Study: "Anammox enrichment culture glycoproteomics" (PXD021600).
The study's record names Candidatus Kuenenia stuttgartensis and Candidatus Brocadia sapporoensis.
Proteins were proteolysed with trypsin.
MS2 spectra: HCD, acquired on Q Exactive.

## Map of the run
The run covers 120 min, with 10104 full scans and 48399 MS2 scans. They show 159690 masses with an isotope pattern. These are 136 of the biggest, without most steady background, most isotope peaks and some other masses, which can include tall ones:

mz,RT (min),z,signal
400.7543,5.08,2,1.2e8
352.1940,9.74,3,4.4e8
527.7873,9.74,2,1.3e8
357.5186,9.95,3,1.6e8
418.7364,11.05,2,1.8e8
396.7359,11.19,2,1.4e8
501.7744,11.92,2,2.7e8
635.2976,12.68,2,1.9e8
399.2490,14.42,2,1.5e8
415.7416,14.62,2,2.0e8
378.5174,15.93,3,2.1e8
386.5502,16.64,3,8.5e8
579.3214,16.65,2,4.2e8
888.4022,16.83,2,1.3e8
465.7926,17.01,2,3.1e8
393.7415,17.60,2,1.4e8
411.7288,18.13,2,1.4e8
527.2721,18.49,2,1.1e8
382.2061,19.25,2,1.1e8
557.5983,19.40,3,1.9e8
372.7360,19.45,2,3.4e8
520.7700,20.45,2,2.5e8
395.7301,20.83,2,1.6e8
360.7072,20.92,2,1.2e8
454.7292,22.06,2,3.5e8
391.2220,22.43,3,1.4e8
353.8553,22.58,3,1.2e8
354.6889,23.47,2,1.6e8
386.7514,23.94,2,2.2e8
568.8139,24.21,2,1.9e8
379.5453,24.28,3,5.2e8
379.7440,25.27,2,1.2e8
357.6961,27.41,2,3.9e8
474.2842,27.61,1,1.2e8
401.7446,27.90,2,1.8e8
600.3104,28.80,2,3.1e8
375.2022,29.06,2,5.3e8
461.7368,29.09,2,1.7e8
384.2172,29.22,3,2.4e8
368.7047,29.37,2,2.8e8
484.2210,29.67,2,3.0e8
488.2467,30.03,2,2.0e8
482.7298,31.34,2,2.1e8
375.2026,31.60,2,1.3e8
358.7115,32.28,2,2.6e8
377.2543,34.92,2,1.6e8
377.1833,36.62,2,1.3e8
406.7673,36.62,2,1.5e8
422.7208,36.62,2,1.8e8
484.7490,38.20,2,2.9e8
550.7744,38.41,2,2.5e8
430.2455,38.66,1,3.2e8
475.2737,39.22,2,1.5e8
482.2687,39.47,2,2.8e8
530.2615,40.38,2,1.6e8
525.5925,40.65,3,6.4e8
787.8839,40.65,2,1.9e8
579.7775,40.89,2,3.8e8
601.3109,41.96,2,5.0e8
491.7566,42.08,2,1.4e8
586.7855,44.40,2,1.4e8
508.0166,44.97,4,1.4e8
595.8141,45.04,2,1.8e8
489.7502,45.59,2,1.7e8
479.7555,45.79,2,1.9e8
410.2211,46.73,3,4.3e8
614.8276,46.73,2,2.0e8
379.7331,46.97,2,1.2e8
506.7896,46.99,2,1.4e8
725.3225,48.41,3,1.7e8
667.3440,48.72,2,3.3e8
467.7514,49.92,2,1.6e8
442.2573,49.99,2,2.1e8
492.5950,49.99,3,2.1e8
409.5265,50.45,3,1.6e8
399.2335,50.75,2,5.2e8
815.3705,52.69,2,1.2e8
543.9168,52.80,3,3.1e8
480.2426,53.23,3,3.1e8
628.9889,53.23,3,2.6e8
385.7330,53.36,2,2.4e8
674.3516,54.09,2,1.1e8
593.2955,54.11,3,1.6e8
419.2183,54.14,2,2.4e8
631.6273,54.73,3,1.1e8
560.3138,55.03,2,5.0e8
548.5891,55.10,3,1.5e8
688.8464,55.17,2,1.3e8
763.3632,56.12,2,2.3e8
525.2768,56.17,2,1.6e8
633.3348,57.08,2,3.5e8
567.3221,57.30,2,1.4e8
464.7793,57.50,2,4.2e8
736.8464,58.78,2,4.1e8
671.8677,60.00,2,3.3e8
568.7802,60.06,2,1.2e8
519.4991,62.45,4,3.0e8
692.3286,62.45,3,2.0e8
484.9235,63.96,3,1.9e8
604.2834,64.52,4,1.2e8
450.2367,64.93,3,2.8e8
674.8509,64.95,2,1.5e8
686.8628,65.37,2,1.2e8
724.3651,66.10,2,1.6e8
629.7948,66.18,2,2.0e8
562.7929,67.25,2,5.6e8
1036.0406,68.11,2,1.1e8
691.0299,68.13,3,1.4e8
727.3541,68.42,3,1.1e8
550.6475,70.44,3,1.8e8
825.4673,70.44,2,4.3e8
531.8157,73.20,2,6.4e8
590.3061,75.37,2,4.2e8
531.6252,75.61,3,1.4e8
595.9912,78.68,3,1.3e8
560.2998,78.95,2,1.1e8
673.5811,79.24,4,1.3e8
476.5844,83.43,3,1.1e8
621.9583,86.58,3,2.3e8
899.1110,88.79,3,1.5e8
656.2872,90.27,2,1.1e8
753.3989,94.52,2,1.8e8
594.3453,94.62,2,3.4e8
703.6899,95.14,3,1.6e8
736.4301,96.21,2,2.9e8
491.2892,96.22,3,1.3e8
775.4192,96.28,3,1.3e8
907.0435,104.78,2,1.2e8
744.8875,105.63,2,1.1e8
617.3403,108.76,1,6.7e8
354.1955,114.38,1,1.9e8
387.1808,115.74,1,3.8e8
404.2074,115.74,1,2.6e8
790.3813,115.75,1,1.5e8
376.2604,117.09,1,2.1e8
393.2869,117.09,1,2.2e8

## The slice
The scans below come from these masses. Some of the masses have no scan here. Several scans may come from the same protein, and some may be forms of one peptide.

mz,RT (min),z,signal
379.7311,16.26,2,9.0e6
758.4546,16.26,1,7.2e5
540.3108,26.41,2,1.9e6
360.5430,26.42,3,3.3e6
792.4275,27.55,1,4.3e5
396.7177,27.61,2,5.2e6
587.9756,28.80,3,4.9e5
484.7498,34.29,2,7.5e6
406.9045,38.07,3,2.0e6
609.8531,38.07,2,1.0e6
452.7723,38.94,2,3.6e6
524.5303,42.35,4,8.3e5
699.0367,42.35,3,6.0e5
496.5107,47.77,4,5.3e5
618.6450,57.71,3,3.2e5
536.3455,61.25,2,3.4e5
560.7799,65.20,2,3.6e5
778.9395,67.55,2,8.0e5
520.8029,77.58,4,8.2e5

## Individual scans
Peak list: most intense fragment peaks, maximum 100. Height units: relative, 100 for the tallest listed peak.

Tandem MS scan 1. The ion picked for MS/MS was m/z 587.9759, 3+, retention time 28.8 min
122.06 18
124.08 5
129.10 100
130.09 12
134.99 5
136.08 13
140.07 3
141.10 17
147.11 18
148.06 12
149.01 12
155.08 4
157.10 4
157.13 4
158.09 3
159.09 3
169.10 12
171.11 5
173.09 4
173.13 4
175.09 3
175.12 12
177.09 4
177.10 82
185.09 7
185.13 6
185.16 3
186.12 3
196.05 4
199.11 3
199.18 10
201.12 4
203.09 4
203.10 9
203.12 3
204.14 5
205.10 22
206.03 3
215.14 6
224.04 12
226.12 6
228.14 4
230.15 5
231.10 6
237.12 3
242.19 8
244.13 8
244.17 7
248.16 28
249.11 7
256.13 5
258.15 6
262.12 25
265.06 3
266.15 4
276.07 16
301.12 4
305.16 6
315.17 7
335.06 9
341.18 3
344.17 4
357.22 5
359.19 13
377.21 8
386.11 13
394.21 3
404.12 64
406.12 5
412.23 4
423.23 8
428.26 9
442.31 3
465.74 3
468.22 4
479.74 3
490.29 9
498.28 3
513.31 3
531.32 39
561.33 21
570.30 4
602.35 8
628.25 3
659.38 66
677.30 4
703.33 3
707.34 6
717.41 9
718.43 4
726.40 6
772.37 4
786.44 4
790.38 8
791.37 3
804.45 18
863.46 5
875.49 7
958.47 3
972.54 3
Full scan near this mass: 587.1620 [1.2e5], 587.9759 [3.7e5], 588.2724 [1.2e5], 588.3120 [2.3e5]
Best hit: LKCKDDSPASGVAIETK
Estimated confidence: 0.99
Ion assignments:
- y1, 147.11
- y2, 248.16
- y3, 377.21
- y4, 490.29
- y5, 561.33
- y7, 717.41
- y8, 804.45
- y9, 875.49
- y10, 972.54
- b2, 242.19
- b7, 790.38
- b9, 958.47
- b9^2, 479.74
- y1-H2O, 129.10
- y1-NH3, 130.09
- y2-H2O, 230.15
- y3-H2O, 359.19
- y8-H2O, 786.44
- b5-H2O, 570.30
- b7-H2O, 772.37

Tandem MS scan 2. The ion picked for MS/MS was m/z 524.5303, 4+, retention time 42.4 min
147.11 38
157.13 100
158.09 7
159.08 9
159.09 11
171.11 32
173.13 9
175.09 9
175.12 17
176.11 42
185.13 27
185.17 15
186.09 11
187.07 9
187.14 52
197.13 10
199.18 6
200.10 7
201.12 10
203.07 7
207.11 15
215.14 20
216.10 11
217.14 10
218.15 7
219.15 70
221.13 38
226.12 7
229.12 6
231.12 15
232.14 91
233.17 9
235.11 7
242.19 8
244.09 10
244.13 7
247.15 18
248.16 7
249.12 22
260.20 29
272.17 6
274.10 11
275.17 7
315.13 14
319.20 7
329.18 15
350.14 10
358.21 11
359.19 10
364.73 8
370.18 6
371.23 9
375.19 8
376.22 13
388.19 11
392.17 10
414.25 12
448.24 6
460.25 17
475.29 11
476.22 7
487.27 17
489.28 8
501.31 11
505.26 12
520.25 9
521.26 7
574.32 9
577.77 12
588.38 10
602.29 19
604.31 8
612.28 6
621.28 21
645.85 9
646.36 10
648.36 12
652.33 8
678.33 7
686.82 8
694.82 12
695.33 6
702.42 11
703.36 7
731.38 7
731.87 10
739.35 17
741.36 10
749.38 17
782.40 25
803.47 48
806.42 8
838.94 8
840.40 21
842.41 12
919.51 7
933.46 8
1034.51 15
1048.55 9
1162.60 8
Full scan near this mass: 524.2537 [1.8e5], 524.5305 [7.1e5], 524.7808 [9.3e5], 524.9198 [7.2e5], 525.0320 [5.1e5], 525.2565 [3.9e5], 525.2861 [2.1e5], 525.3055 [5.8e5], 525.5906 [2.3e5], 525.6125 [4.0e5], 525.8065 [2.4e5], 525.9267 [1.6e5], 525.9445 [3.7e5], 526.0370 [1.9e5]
Best hit: AVFTITGDKKTETENAEIK
Estimated confidence: 0.90
Ion assignments:
- y1, 147.11
- y2, 260.20
- y5, 574.32
- y6, 703.36
- y8, 933.46
- y9, 1034.51
- y10, 1162.60
- y11^2, 645.85
- y13^2, 731.87
- y14^2, 782.40
- y15^2, 838.94
- b2, 171.11
- b12^2, 646.36
- y2-H2O, 242.19
- y3-H2O, 371.23

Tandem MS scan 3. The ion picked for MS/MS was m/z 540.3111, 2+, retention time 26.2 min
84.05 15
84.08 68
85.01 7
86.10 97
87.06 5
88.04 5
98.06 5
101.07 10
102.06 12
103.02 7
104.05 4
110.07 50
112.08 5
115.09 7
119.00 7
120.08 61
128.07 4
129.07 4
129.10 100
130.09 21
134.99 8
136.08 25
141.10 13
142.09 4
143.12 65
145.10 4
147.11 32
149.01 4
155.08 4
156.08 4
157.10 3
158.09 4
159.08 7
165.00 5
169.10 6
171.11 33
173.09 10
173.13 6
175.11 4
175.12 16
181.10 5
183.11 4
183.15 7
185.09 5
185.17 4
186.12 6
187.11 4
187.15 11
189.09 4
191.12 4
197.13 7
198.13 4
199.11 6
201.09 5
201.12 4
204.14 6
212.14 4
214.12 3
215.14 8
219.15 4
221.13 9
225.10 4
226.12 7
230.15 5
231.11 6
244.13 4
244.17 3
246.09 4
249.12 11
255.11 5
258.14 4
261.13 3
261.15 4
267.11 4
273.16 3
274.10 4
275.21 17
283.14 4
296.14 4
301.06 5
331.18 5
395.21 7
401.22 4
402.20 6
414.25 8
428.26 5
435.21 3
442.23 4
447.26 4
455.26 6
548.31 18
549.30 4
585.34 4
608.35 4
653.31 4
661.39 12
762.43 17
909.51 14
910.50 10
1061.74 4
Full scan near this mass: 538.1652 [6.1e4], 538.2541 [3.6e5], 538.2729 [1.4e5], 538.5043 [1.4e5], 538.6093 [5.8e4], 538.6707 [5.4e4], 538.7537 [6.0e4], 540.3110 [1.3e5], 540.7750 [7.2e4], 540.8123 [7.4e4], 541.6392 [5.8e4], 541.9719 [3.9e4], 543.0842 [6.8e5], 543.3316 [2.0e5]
Best hit: AVFTITGDKK
Estimated confidence: 0.99
Ion assignments:
- y1, 147.11
- y2, 275.21
- y4, 447.26
- y5, 548.31
- y6, 661.39
- y7, 762.43
- y8, 909.51
- y8^2, 455.26
- b2, 171.11
- y1-H2O, 129.10
- y1-NH3, 130.09
- b4-H2O, 401.22
- a2, 143.12
- internal TGD, 274.10
- internal TGDK, 402.20
- imm. K-NH3, 84.08
- imm. L/I, 86.10
- imm. D, 88.04
- imm. F, 120.08

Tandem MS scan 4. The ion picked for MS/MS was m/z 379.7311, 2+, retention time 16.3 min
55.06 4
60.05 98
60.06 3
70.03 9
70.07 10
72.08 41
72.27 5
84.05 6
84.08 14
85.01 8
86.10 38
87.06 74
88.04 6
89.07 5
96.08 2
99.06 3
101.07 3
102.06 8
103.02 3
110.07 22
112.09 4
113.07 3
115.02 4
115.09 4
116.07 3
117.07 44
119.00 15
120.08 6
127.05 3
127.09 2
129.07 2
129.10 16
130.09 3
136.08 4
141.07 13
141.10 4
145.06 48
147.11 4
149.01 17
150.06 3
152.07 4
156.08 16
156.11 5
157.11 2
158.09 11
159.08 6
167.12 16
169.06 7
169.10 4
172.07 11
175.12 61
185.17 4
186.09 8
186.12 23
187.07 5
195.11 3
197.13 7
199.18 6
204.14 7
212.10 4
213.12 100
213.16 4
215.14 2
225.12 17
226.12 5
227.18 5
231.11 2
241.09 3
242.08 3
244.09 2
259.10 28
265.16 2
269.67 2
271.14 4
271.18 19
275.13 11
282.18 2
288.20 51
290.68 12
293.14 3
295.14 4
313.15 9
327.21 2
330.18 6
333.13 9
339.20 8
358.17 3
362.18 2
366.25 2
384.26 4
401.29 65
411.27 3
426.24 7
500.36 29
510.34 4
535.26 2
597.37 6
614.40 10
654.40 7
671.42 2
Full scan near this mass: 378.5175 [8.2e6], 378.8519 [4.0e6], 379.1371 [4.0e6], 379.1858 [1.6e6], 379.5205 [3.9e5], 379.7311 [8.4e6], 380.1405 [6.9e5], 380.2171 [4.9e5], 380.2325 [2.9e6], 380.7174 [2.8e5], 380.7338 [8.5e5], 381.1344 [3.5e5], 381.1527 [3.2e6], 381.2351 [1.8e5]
Best hit: SGNVILR
Estimated confidence: 0.98
Ion assignments:
- y1, 175.12
- y2, 288.20
- y3, 401.29
- y4, 500.36
- y5, 614.40
- y6, 671.42
- b2, 145.06
- b3, 259.10
- b4, 358.17
- y1-H2O, 157.11
- y1-NH3, 158.09
- y2-NH3, 271.18
- y3-NH3, 384.26
- y5-NH3, 597.37
- y6-NH3, 654.40
- b2-H2O, 127.05
- b3-H2O, 241.09
- b3-NH3, 242.08
- a1, 60.05
- a2, 117.07
- a3, 231.11
- a4, 330.18
- internal GN, 172.07
- internal VI-CO, 185.17
- internal IL-CO, 199.18
- internal VI, 213.16
- internal IL, 227.18
- internal GNV, 271.14
- internal NVI, 327.21
- imm. V, 72.08
- imm. L/I, 86.10
- imm. N, 87.06
- imm. R-NH3, 112.09

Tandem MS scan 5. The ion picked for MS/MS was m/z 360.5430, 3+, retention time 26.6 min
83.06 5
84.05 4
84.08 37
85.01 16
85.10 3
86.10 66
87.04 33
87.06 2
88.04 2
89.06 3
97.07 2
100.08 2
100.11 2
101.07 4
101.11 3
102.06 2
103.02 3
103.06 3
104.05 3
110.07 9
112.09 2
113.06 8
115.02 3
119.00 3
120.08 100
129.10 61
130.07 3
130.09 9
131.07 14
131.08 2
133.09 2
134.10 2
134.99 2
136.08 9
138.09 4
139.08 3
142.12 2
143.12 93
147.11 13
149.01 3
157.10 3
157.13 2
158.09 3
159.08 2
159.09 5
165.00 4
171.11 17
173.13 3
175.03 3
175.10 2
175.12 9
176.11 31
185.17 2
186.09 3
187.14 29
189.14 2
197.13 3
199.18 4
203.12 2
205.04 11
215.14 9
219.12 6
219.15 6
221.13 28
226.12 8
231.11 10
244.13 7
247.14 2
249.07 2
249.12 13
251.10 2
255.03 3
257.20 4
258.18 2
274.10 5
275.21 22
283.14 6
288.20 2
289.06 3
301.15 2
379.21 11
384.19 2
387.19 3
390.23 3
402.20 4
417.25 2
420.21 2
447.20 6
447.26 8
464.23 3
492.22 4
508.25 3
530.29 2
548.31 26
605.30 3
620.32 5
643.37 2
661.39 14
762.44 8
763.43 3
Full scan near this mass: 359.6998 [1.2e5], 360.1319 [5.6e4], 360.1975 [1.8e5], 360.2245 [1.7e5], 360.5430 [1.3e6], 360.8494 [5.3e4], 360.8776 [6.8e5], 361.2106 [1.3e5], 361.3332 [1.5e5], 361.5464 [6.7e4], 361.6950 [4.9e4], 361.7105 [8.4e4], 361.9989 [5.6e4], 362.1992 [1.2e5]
The same neutral mass as scan 3, at another charge and at about the same time. Recurring here: that scan's b2, y1, y2, y4, y5, y6 and y7.
Best hit: AVFTITGDKK
Estimated confidence: 0.99
Ion assignments:
- y1, 147.11
- y2, 275.21
- y3, 390.23
- y4, 447.26
- y5, 548.31
- y6, 661.39
- y7, 762.44
- b2, 171.11
- y1-H2O, 129.10
- y1-NH3, 130.09
- y2-H2O, 257.20
- y2-NH3, 258.18
- y5-H2O, 530.29
- a2, 143.12
- internal TG-CO, 131.08
- internal TG, 159.08
- internal TI-CO, 187.14
- internal TI-H2O, 197.13
- internal TI, 215.14
- internal VF-CO, 219.15
- internal FT-CO, 221.13
- internal FT-H2O, 231.11
- internal DK, 244.13
- internal VF, 247.14
- internal FT, 249.12
- internal TGD, 274.10
- internal GDK, 301.15
- internal ITGD, 387.19
- internal TGDK, 402.20
- imm. K-NH3, 84.08
- imm. L/I, 86.10
- imm. D, 88.04
- imm. K, 101.11
- imm. F, 120.08

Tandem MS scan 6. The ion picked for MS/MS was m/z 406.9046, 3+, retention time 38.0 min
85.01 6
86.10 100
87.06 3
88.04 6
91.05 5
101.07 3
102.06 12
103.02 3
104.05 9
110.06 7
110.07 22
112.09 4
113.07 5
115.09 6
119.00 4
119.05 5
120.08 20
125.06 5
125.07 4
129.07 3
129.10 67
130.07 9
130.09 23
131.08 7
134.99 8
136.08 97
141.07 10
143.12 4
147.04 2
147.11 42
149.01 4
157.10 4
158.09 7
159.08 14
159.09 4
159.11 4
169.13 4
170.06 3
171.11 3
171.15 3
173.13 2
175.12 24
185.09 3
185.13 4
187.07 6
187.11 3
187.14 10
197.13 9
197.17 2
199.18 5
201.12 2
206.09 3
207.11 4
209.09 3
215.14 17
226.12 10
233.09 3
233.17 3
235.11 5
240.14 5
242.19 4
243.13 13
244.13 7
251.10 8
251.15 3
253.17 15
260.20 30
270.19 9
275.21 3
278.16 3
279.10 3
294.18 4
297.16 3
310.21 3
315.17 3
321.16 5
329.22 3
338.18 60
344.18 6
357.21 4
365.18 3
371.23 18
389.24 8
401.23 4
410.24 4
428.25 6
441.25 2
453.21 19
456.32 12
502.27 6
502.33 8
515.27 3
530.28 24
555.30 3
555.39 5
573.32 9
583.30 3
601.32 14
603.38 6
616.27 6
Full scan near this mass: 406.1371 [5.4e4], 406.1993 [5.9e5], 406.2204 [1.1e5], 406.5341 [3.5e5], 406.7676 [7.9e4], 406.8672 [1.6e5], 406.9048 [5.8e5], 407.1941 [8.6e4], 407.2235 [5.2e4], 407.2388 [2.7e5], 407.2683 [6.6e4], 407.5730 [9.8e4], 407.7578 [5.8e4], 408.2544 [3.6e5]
Best hit: ADKLSTTLEIK
Estimated confidence: 0.99
Ion assignments:
- y1, 147.11
- y2, 260.20
- y3, 389.24
- y4, 502.33
- y5, 603.38
- b2, 187.07
- b3, 315.17
- b4, 428.25
- y1-H2O, 129.10
- y1-NH3, 130.09
- y2-H2O, 242.19
- y3-H2O, 371.23
- b3-H2O, 297.16
- b4-H2O, 410.24
- a2, 159.08
- p-NH3^3, 401.23
- internal KLS, 329.22
- internal TLE, 344.18
- internal DKL, 357.21
- imm. L/I, 86.10
- imm. D, 88.04
- imm. E, 102.06

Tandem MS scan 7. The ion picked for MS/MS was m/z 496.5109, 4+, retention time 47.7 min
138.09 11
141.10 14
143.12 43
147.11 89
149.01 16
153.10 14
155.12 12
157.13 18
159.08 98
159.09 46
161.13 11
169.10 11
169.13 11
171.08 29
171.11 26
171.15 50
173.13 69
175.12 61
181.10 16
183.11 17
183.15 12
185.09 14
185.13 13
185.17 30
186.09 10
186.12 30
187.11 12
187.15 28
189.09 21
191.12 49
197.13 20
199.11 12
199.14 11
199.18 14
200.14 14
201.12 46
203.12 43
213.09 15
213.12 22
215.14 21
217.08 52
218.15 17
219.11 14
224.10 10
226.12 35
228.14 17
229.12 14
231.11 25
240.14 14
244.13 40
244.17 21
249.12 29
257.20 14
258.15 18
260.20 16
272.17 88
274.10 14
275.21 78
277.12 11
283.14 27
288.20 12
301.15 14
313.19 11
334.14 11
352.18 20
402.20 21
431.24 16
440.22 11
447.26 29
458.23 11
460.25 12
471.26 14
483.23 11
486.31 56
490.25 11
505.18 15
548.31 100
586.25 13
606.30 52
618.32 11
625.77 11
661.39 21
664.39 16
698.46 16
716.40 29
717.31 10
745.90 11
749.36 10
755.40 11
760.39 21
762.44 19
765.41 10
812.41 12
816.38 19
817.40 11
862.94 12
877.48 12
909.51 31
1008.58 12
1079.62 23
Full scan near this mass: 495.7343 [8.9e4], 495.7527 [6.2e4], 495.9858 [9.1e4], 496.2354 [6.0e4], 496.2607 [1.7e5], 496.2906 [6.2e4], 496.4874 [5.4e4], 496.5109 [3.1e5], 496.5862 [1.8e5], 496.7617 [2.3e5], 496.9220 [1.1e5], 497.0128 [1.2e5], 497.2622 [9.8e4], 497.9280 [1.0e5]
Best hit: SAVTDEN[Deamidated]GKAVFTITGDKK as its M+1 isotope
Estimated confidence: 0.90
Ion assignments:
- y1, 147.11
- y2, 275.21
- y4, 447.26
- y5, 548.31
- y6, 661.39
- y7, 762.44
- y8, 909.51
- y9, 1008.58
- y10, 1079.62
- y15^2, 812.41
- y16^2, 862.94
- b2, 159.08
- b3, 258.15
- y2-H2O, 257.20
- y3-NH3^2, 187.11
- y14-H2O^2, 745.90
- b3-H2O, 240.14
- internal TGD, 274.10
- internal N[Deamidated]GK, 301.15
- internal TGDK, 402.20

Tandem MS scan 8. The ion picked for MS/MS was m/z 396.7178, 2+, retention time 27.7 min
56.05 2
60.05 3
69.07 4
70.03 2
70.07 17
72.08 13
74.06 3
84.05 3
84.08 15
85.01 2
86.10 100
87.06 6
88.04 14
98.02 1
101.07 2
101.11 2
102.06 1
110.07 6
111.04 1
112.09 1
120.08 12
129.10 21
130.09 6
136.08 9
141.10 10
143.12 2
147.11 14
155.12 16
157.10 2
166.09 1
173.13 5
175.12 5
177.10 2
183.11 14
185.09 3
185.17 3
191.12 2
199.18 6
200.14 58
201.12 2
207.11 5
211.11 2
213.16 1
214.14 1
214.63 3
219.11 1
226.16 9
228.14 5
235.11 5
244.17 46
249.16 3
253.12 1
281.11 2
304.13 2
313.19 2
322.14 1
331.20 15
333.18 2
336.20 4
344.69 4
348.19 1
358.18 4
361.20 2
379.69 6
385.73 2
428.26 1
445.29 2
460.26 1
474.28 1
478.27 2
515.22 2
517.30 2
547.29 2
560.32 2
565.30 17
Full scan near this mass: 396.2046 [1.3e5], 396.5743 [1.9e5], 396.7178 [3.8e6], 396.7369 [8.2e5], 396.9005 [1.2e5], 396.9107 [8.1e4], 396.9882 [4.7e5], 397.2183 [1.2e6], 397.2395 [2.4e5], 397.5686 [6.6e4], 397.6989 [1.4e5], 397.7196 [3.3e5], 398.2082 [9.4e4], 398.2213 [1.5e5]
Best hit: NISFSPK
Estimated confidence: 0.98
Ion assignments:
- y1, 147.11
- y2, 244.17
- y3, 331.20
- y4, 478.27
- y5, 565.30
- b2, 228.14
- y1-H2O, 129.10
- y1-NH3, 130.09
- y2-H2O, 226.16
- y3-H2O, 313.19
- y4-H2O, 460.26
- y5-H2O, 547.29
- b2-NH3, 211.11
- a1, 87.06
- a2, 200.14
- internal SP-CO, 157.10
- internal IS-CO, 173.13
- internal IS-H2O, 183.11
- internal SP, 185.09
- internal IS, 201.12
- internal SF-CO, 207.11
- internal SF, 235.11
- internal SFS-H2O, 304.13
- internal SFS, 322.14
- imm. S, 60.05
- imm. P, 70.07
- imm. K-NH3, 84.08
- imm. L/I, 86.10
- imm. K, 101.11
- imm. F, 120.08

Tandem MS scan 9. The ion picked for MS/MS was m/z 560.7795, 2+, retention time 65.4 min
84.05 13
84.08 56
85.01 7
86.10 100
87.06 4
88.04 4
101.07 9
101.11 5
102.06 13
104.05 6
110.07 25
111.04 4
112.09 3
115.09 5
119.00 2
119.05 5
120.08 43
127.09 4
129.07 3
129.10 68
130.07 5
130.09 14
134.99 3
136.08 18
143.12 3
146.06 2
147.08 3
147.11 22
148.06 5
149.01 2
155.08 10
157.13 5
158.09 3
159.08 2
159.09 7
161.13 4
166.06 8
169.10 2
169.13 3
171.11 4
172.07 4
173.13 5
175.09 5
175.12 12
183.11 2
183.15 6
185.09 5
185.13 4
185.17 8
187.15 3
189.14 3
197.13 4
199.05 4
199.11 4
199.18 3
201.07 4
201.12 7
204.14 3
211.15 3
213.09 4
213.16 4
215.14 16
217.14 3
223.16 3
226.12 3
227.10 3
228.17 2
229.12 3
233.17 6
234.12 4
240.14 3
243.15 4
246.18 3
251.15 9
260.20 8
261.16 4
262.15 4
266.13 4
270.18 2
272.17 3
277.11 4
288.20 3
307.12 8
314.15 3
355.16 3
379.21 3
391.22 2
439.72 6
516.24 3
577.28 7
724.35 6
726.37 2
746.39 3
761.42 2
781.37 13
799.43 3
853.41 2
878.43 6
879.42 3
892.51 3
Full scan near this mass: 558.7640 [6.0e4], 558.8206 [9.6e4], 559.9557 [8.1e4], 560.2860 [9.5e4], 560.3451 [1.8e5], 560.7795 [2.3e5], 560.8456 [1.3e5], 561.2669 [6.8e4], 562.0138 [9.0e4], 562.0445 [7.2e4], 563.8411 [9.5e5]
Best hit: ELPGFGE[Methyl]AMR
Estimated confidence: 0.50
Competing matches: ELPGFGEAMR[Methyl] - 0.05
Ion assignments under the best match:
- y1, 175.12
- y5, 577.28
- y6, 724.35
- y7, 781.37
- y8, 878.43
- y8^2, 439.72
- y1-NH3, 158.09
- a1, 102.06
- a2, 215.14
- imm. E-H2O, 84.05
- imm. L/I, 86.10
- imm. M, 104.05
- imm. R-NH3, 112.09
- imm. F, 120.08

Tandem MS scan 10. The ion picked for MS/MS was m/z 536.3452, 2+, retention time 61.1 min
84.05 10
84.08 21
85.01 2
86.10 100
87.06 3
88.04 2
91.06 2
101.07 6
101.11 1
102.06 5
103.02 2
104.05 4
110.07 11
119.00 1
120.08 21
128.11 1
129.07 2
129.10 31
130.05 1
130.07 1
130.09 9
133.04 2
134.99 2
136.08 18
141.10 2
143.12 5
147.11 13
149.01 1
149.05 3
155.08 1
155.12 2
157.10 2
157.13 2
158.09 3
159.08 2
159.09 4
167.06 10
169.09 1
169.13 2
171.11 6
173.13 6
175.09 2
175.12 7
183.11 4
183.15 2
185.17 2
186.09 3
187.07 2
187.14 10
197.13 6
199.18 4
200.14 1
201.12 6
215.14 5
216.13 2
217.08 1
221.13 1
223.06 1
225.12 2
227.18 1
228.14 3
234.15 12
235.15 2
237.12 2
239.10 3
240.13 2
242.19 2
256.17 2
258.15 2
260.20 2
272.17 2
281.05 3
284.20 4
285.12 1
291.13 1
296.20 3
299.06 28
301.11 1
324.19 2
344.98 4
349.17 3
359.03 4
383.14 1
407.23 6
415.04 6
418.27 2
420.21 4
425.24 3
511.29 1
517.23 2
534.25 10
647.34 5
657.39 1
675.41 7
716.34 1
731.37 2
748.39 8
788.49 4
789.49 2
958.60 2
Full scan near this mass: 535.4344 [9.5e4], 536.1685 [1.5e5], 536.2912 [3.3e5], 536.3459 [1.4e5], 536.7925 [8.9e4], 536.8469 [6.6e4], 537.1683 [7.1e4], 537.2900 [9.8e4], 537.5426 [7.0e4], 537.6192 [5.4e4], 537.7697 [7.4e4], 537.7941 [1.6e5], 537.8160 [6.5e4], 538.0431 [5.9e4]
Best hit: IGIIGTVGTIK
Estimated confidence: 0.99
Ion assignments:
- y1, 147.11
- y2, 260.20
- y4, 418.27
- y7, 675.41
- y8, 788.49
- y10, 958.60
- b2, 171.11
- b3, 284.20
- y1-H2O, 129.10
- y1-NH3, 130.09
- y2-H2O, 242.19
- a2, 143.12
- internal GTV-H2O, 240.13
- internal GTV, 258.15
- imm. K-NH3, 84.08
- imm. L/I, 86.10
- imm. K, 101.11

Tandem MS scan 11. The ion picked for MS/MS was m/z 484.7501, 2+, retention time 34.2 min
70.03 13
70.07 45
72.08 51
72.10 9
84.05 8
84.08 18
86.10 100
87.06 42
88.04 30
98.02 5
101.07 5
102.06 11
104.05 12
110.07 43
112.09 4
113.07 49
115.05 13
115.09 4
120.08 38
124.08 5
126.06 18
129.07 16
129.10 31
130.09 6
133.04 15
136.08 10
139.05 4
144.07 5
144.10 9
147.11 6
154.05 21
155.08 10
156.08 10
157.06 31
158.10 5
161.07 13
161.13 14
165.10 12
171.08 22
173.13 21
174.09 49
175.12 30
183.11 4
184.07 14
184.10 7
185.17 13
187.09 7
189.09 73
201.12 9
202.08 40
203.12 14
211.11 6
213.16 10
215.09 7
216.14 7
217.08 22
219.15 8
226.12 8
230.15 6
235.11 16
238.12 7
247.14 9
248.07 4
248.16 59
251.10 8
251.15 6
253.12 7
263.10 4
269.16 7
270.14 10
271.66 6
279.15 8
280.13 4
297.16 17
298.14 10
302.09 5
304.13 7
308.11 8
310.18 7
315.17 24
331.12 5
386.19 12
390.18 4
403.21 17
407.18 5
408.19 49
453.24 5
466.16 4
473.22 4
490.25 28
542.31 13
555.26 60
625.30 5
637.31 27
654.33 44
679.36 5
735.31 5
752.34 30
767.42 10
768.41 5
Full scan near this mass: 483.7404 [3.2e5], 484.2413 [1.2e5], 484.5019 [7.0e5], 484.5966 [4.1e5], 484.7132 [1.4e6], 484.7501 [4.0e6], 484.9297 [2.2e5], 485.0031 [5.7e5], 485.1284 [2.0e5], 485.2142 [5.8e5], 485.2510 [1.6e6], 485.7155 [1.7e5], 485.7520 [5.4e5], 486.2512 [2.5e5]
Best hit: unknown

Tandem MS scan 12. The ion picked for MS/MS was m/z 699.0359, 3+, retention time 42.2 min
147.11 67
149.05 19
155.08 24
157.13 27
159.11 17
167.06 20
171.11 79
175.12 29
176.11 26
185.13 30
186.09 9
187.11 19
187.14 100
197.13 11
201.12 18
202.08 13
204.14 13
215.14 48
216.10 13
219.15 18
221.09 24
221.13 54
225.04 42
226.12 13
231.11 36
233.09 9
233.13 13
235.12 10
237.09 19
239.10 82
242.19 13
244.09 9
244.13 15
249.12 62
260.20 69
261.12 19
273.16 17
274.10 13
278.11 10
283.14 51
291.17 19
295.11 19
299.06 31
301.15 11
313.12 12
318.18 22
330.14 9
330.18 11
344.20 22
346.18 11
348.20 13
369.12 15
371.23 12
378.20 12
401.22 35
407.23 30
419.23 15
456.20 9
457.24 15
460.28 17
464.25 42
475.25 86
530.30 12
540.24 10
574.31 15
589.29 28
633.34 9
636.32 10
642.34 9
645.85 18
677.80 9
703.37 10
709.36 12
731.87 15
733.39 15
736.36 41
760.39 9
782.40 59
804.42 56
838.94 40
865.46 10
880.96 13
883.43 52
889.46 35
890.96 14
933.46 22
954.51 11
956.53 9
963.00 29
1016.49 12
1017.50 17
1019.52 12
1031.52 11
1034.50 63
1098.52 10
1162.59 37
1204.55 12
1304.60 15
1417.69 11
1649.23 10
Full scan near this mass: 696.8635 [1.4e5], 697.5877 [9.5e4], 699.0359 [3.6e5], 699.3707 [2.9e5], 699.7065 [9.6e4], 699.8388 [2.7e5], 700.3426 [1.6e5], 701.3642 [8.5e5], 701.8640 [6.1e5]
Same neutral mass as scan 2, at another charge and at about the same time. Recurring here: that scan's y6, y8, y9, y10, y11^2, y13^2, y14^2 and y15^2.
Best hit: AVFTITGDKKTETENAEIK
Estimated confidence: 0.99
Ion assignments:
- y1, 147.11
- y2, 260.20
- y4, 460.28
- y5, 574.31
- y6, 703.37
- y7, 804.42
- y8, 933.46
- y9, 1034.50
- y10, 1162.59
- y11^2, 645.85
- y13^2, 731.87
- y14^2, 782.40
- y15^2, 838.94
- y16^2, 889.46
- y17^2, 963.00
- b2, 171.11
- b3, 318.18
- b4, 419.23
- y2-H2O, 242.19
- y3-H2O, 371.23
- y9-H2O, 1016.49
- y16-NH3^2, 880.96
- b4-H2O, 401.22
- internal TGD, 274.10
- internal GDK, 301.15
- internal VFT-H2O, 330.18
- internal VFT, 348.20

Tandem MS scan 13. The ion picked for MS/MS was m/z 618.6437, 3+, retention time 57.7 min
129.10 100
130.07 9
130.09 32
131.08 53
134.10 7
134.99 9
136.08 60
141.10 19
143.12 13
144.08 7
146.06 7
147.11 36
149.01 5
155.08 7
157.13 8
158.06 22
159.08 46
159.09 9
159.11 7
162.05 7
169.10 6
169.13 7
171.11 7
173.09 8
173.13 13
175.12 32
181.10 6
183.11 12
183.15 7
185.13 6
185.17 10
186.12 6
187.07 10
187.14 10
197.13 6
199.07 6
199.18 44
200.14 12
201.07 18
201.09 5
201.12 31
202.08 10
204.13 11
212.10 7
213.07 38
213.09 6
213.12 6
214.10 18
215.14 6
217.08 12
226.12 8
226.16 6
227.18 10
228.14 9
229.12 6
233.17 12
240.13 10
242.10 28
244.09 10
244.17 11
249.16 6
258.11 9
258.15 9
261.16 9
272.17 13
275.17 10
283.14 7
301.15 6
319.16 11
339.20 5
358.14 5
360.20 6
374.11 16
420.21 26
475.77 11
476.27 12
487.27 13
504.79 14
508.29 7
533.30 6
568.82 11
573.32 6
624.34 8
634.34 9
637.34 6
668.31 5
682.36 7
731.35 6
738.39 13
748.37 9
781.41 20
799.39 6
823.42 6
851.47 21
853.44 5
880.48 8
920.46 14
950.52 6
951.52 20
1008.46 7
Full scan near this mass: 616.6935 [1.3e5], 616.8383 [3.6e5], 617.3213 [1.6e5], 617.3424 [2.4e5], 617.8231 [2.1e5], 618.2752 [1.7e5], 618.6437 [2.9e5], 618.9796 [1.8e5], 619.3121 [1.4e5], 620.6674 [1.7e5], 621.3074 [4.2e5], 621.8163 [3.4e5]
Best hit: SAVTDEN[Deamidated]GKAVFTITGDK
Estimated confidence: 0.95
Ion assignments:
- y1, 147.11
- y3, 319.16
- y4, 420.21
- y5, 533.30
- y6, 634.34
- y7, 781.41
- y8, 880.48
- y9, 951.52
- y11^2, 568.82
- y14^2, 748.37
- b2, 159.08
- b3, 258.15
- y1-H2O, 129.10
- y1-NH3, 130.09
- y3-H2O, 301.15
- b3-H2O, 240.13
- a2, 131.08

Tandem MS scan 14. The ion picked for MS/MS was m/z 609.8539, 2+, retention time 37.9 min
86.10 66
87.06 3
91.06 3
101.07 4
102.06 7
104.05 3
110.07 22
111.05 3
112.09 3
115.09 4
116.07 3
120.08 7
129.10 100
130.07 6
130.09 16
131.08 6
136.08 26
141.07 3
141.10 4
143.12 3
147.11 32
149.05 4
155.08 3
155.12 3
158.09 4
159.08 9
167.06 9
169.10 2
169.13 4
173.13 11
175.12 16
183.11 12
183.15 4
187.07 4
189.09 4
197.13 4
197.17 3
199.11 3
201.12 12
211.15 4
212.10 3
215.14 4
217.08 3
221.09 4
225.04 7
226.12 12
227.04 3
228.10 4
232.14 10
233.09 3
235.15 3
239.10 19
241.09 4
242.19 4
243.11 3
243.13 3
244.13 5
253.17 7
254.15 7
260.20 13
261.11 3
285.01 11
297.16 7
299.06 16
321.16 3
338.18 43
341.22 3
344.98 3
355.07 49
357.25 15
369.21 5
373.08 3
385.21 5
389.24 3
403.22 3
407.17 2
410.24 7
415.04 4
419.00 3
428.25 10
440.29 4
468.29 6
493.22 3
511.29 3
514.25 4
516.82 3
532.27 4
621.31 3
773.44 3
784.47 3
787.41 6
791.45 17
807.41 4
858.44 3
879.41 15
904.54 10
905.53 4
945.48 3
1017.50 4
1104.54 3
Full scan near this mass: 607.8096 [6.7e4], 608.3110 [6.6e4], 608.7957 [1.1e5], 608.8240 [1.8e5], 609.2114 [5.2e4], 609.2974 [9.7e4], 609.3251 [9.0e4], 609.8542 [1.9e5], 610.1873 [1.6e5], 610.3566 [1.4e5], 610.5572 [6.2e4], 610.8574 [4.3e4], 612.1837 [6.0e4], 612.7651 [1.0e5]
Same neutral mass as scan 6, in a different charge state and at about the same time. The peaks in common include that scan's b2, b4, y1, y2 and y3.
Best hit: ADKLSTTLEIK
Estimated confidence: 0.99
Ion assignments:
- y1, 147.11
- y2, 260.20
- y3, 389.24
- y7, 791.45
- y8, 904.54
- y9^2, 516.82
- b2, 187.07
- b4, 428.25
- y1-H2O, 129.10
- y1-NH3, 130.09
- y2-H2O, 242.19
- y7-H2O, 773.44
- b3-H2O, 297.16
- b4-H2O, 410.24
- a2, 159.08
- internal LSTT, 403.22
- imm. L/I, 86.10
- imm. E, 102.06

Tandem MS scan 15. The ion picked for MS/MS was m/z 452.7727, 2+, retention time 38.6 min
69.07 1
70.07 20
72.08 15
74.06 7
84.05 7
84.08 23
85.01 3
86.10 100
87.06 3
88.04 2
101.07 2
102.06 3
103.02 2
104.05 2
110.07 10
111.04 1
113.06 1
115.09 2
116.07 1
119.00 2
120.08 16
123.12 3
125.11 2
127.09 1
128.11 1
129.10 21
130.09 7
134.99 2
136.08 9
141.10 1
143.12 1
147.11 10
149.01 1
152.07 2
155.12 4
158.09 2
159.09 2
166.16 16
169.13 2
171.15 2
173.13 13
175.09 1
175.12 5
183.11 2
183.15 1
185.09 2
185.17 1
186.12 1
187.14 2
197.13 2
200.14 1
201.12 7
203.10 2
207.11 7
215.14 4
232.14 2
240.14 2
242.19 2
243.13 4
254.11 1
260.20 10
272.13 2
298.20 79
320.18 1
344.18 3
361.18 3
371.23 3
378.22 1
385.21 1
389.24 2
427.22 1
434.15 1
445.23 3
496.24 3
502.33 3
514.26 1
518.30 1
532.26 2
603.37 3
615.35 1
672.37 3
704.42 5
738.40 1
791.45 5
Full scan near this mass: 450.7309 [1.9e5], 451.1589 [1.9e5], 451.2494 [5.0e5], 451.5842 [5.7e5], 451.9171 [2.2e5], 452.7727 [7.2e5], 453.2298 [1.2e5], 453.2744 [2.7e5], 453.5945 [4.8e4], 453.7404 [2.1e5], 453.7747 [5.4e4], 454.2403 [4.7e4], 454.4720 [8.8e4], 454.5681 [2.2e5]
Relative to scan 6, this peptide measures about 314.16 Da lighter. Shared peaks include scan 6's y1, y2, y3, y4 and y5.
Best hit: LSTTLEIK
Estimated confidence: 0.99
Ion assignments:
- y1, 147.11
- y2, 260.20
- y3, 389.24
- y4, 502.33
- y5, 603.37
- y6, 704.42
- y7, 791.45
- b2, 201.12
- y1-H2O, 129.10
- y1-NH3, 130.09
- y2-H2O, 242.19
- y3-H2O, 371.23
- b2-H2O, 183.11
- b4-H2O, 385.21
- a2, 173.13
- internal TLE, 344.18
- internal TTLE, 445.23
- imm. T, 74.06
- imm. E-H2O, 84.05
- imm. K-NH3, 84.08
- imm. L/I, 86.10
- imm. E, 102.06

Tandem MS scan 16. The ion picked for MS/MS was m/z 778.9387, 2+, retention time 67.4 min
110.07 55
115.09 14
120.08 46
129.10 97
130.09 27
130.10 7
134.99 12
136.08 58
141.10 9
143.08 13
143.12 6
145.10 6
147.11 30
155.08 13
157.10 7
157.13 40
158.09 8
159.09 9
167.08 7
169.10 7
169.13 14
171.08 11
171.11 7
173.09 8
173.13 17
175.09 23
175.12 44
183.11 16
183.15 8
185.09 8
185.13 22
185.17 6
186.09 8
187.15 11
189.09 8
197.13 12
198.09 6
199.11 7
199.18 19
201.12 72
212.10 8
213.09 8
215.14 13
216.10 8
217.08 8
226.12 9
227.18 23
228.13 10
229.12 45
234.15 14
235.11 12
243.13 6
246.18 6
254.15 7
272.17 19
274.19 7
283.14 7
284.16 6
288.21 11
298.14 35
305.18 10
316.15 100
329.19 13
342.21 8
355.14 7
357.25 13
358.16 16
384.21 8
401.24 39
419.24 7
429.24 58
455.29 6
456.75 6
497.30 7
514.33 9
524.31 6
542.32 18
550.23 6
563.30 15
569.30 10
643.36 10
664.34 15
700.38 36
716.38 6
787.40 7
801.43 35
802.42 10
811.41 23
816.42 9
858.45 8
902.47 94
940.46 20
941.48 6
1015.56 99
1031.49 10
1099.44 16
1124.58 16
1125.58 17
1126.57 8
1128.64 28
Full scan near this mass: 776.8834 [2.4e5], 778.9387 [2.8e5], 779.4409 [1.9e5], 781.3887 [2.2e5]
Best hit: LSDLIITTGGTGVGPR
Estimated confidence: 0.99
Ion assignments:
- y1, 175.12
- y2, 272.17
- y3, 329.19
- y7, 643.36
- y8, 700.38
- y9, 801.43
- y10, 902.47
- y11, 1015.56
- y12, 1128.64
- b2, 201.12
- b3, 316.15
- b4, 429.24
- b5, 542.32
- y1-NH3, 158.09
- b2-H2O, 183.11
- b3-H2O, 298.14
- b5-H2O, 524.31
- a2, 173.13
- a4, 401.24
- a5, 514.33
- internal TGG-H2O, 198.09
- internal TGG, 216.10
- internal VGP, 254.15
- internal DLI, 342.21
- internal DLII, 455.29

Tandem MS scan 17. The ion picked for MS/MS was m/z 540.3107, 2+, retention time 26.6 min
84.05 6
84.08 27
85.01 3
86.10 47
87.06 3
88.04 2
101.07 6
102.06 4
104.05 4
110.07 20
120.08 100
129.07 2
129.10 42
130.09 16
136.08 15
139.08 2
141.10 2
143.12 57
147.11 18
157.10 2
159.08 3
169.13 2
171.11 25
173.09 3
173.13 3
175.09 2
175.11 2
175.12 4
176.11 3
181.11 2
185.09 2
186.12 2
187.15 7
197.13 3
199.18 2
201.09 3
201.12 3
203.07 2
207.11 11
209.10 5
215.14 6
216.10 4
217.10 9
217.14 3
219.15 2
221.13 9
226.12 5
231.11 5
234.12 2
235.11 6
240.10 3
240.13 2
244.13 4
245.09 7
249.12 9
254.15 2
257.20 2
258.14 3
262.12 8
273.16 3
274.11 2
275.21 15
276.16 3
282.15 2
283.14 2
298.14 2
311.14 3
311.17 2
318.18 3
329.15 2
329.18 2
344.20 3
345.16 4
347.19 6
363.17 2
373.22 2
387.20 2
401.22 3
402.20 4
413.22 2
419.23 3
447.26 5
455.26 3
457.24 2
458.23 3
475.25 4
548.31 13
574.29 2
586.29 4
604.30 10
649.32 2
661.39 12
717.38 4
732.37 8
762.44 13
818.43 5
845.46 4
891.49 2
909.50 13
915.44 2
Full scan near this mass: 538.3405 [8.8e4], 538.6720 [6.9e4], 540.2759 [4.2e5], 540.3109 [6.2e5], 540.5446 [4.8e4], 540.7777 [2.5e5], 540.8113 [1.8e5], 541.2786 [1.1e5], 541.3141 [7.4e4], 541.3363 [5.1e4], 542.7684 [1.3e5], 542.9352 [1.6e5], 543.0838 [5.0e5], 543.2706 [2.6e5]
Same neutral mass as scan 5, in a different charge state and at about the same time. Shared peaks include scan 5's b2, y1, y2, y4, y5, y6 and y7.
Best hit: AVFTITGDKK
Estimated confidence: 0.99
Ion assignments:
- y1, 147.11
- y2, 275.21
- y4, 447.26
- y5, 548.31
- y6, 661.39
- y7, 762.44
- y8, 909.50
- y8^2, 455.26
- b2, 171.11
- b3, 318.18
- b4, 419.23
- y1-H2O, 129.10
- y1-NH3, 130.09
- y2-H2O, 257.20
- y8-H2O, 891.49
- b4-H2O, 401.22
- a2, 143.12
- internal TG, 159.08
- internal TI-CO, 187.15
- internal TI-H2O, 197.13
- internal TI, 215.14
- internal FT-CO, 221.13
- internal FT-H2O, 231.11
- internal DK, 244.13
- internal FT, 249.12
- internal TGD, 274.11
- internal TGDK, 402.20
- imm. K-NH3, 84.08
- imm. L/I, 86.10
- imm. D, 88.04
- imm. F, 120.08
Apparently also in the isolation window: FNTIEQAEK [z=2] - b2 262.12, y2 276.16, y3 347.19, b3 363.17, y4 475.25, y5 604.30, y6 717.38, y7 818.43

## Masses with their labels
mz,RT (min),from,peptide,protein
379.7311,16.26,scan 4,SGNVILR,Exported protein (Q1Q2W2)
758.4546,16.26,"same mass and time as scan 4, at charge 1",SGNVILR,Exported protein (Q1Q2W2)
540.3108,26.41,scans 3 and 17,AVFTITGDKK,Exported protein (Q1Q2W2)
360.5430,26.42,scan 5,AVFTITGDKK,Exported protein (Q1Q2W2)
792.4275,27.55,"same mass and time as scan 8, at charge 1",NISFSPK,Exported protein (Q1Q2W2)
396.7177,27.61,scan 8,NISFSPK,Exported protein (Q1Q2W2)
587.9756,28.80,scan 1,LKCKDDSPASGVAIETK,Exported protein (Q1Q2W2)
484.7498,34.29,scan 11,no label,-
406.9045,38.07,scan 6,ADKLSTTLEIK,Exported protein (Q1Q2W2)
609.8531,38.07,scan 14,ADKLSTTLEIK,Exported protein (Q1Q2W2)
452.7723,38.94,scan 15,LSTTLEIK,Exported protein (Q1Q2W2)
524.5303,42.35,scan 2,AVFTITGDKKTETENAEIK,Exported protein (Q1Q2W2)
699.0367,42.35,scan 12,AVFTITGDKKTETENAEIK,Exported protein (Q1Q2W2)
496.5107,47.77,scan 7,SAVTDEN[Deamidated]GKAVFTITGDKK as its M+1 isotope,Exported protein (Q1Q2W2)
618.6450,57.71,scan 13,SAVTDEN[Deamidated]GKAVFTITGDK,Exported protein (Q1Q2W2)
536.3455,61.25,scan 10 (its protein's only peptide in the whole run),IGIIGTVGTIK,Putative glutamate dehydrogenase (NAD(P)(+)) (Q1Q1B2) (rests on one peptide)
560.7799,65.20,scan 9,ELPGFGE[Methyl]AMR (only a guess),"moaB, if the peptide is right"
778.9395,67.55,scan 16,LSDLIITTGGTGVGPR,moaB
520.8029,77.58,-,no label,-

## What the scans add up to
- Scans 1, 2, 3, 4, 5, 6, 7, 8, 12, 13, 14, 15 and 17: 9 peptides of Exported protein (KsCSTR_20780, Q1Q2W2, Kuenenia stuttgartiensis). These scans cover residues 56-79, 86-120 and 123-133 of its 516 residues.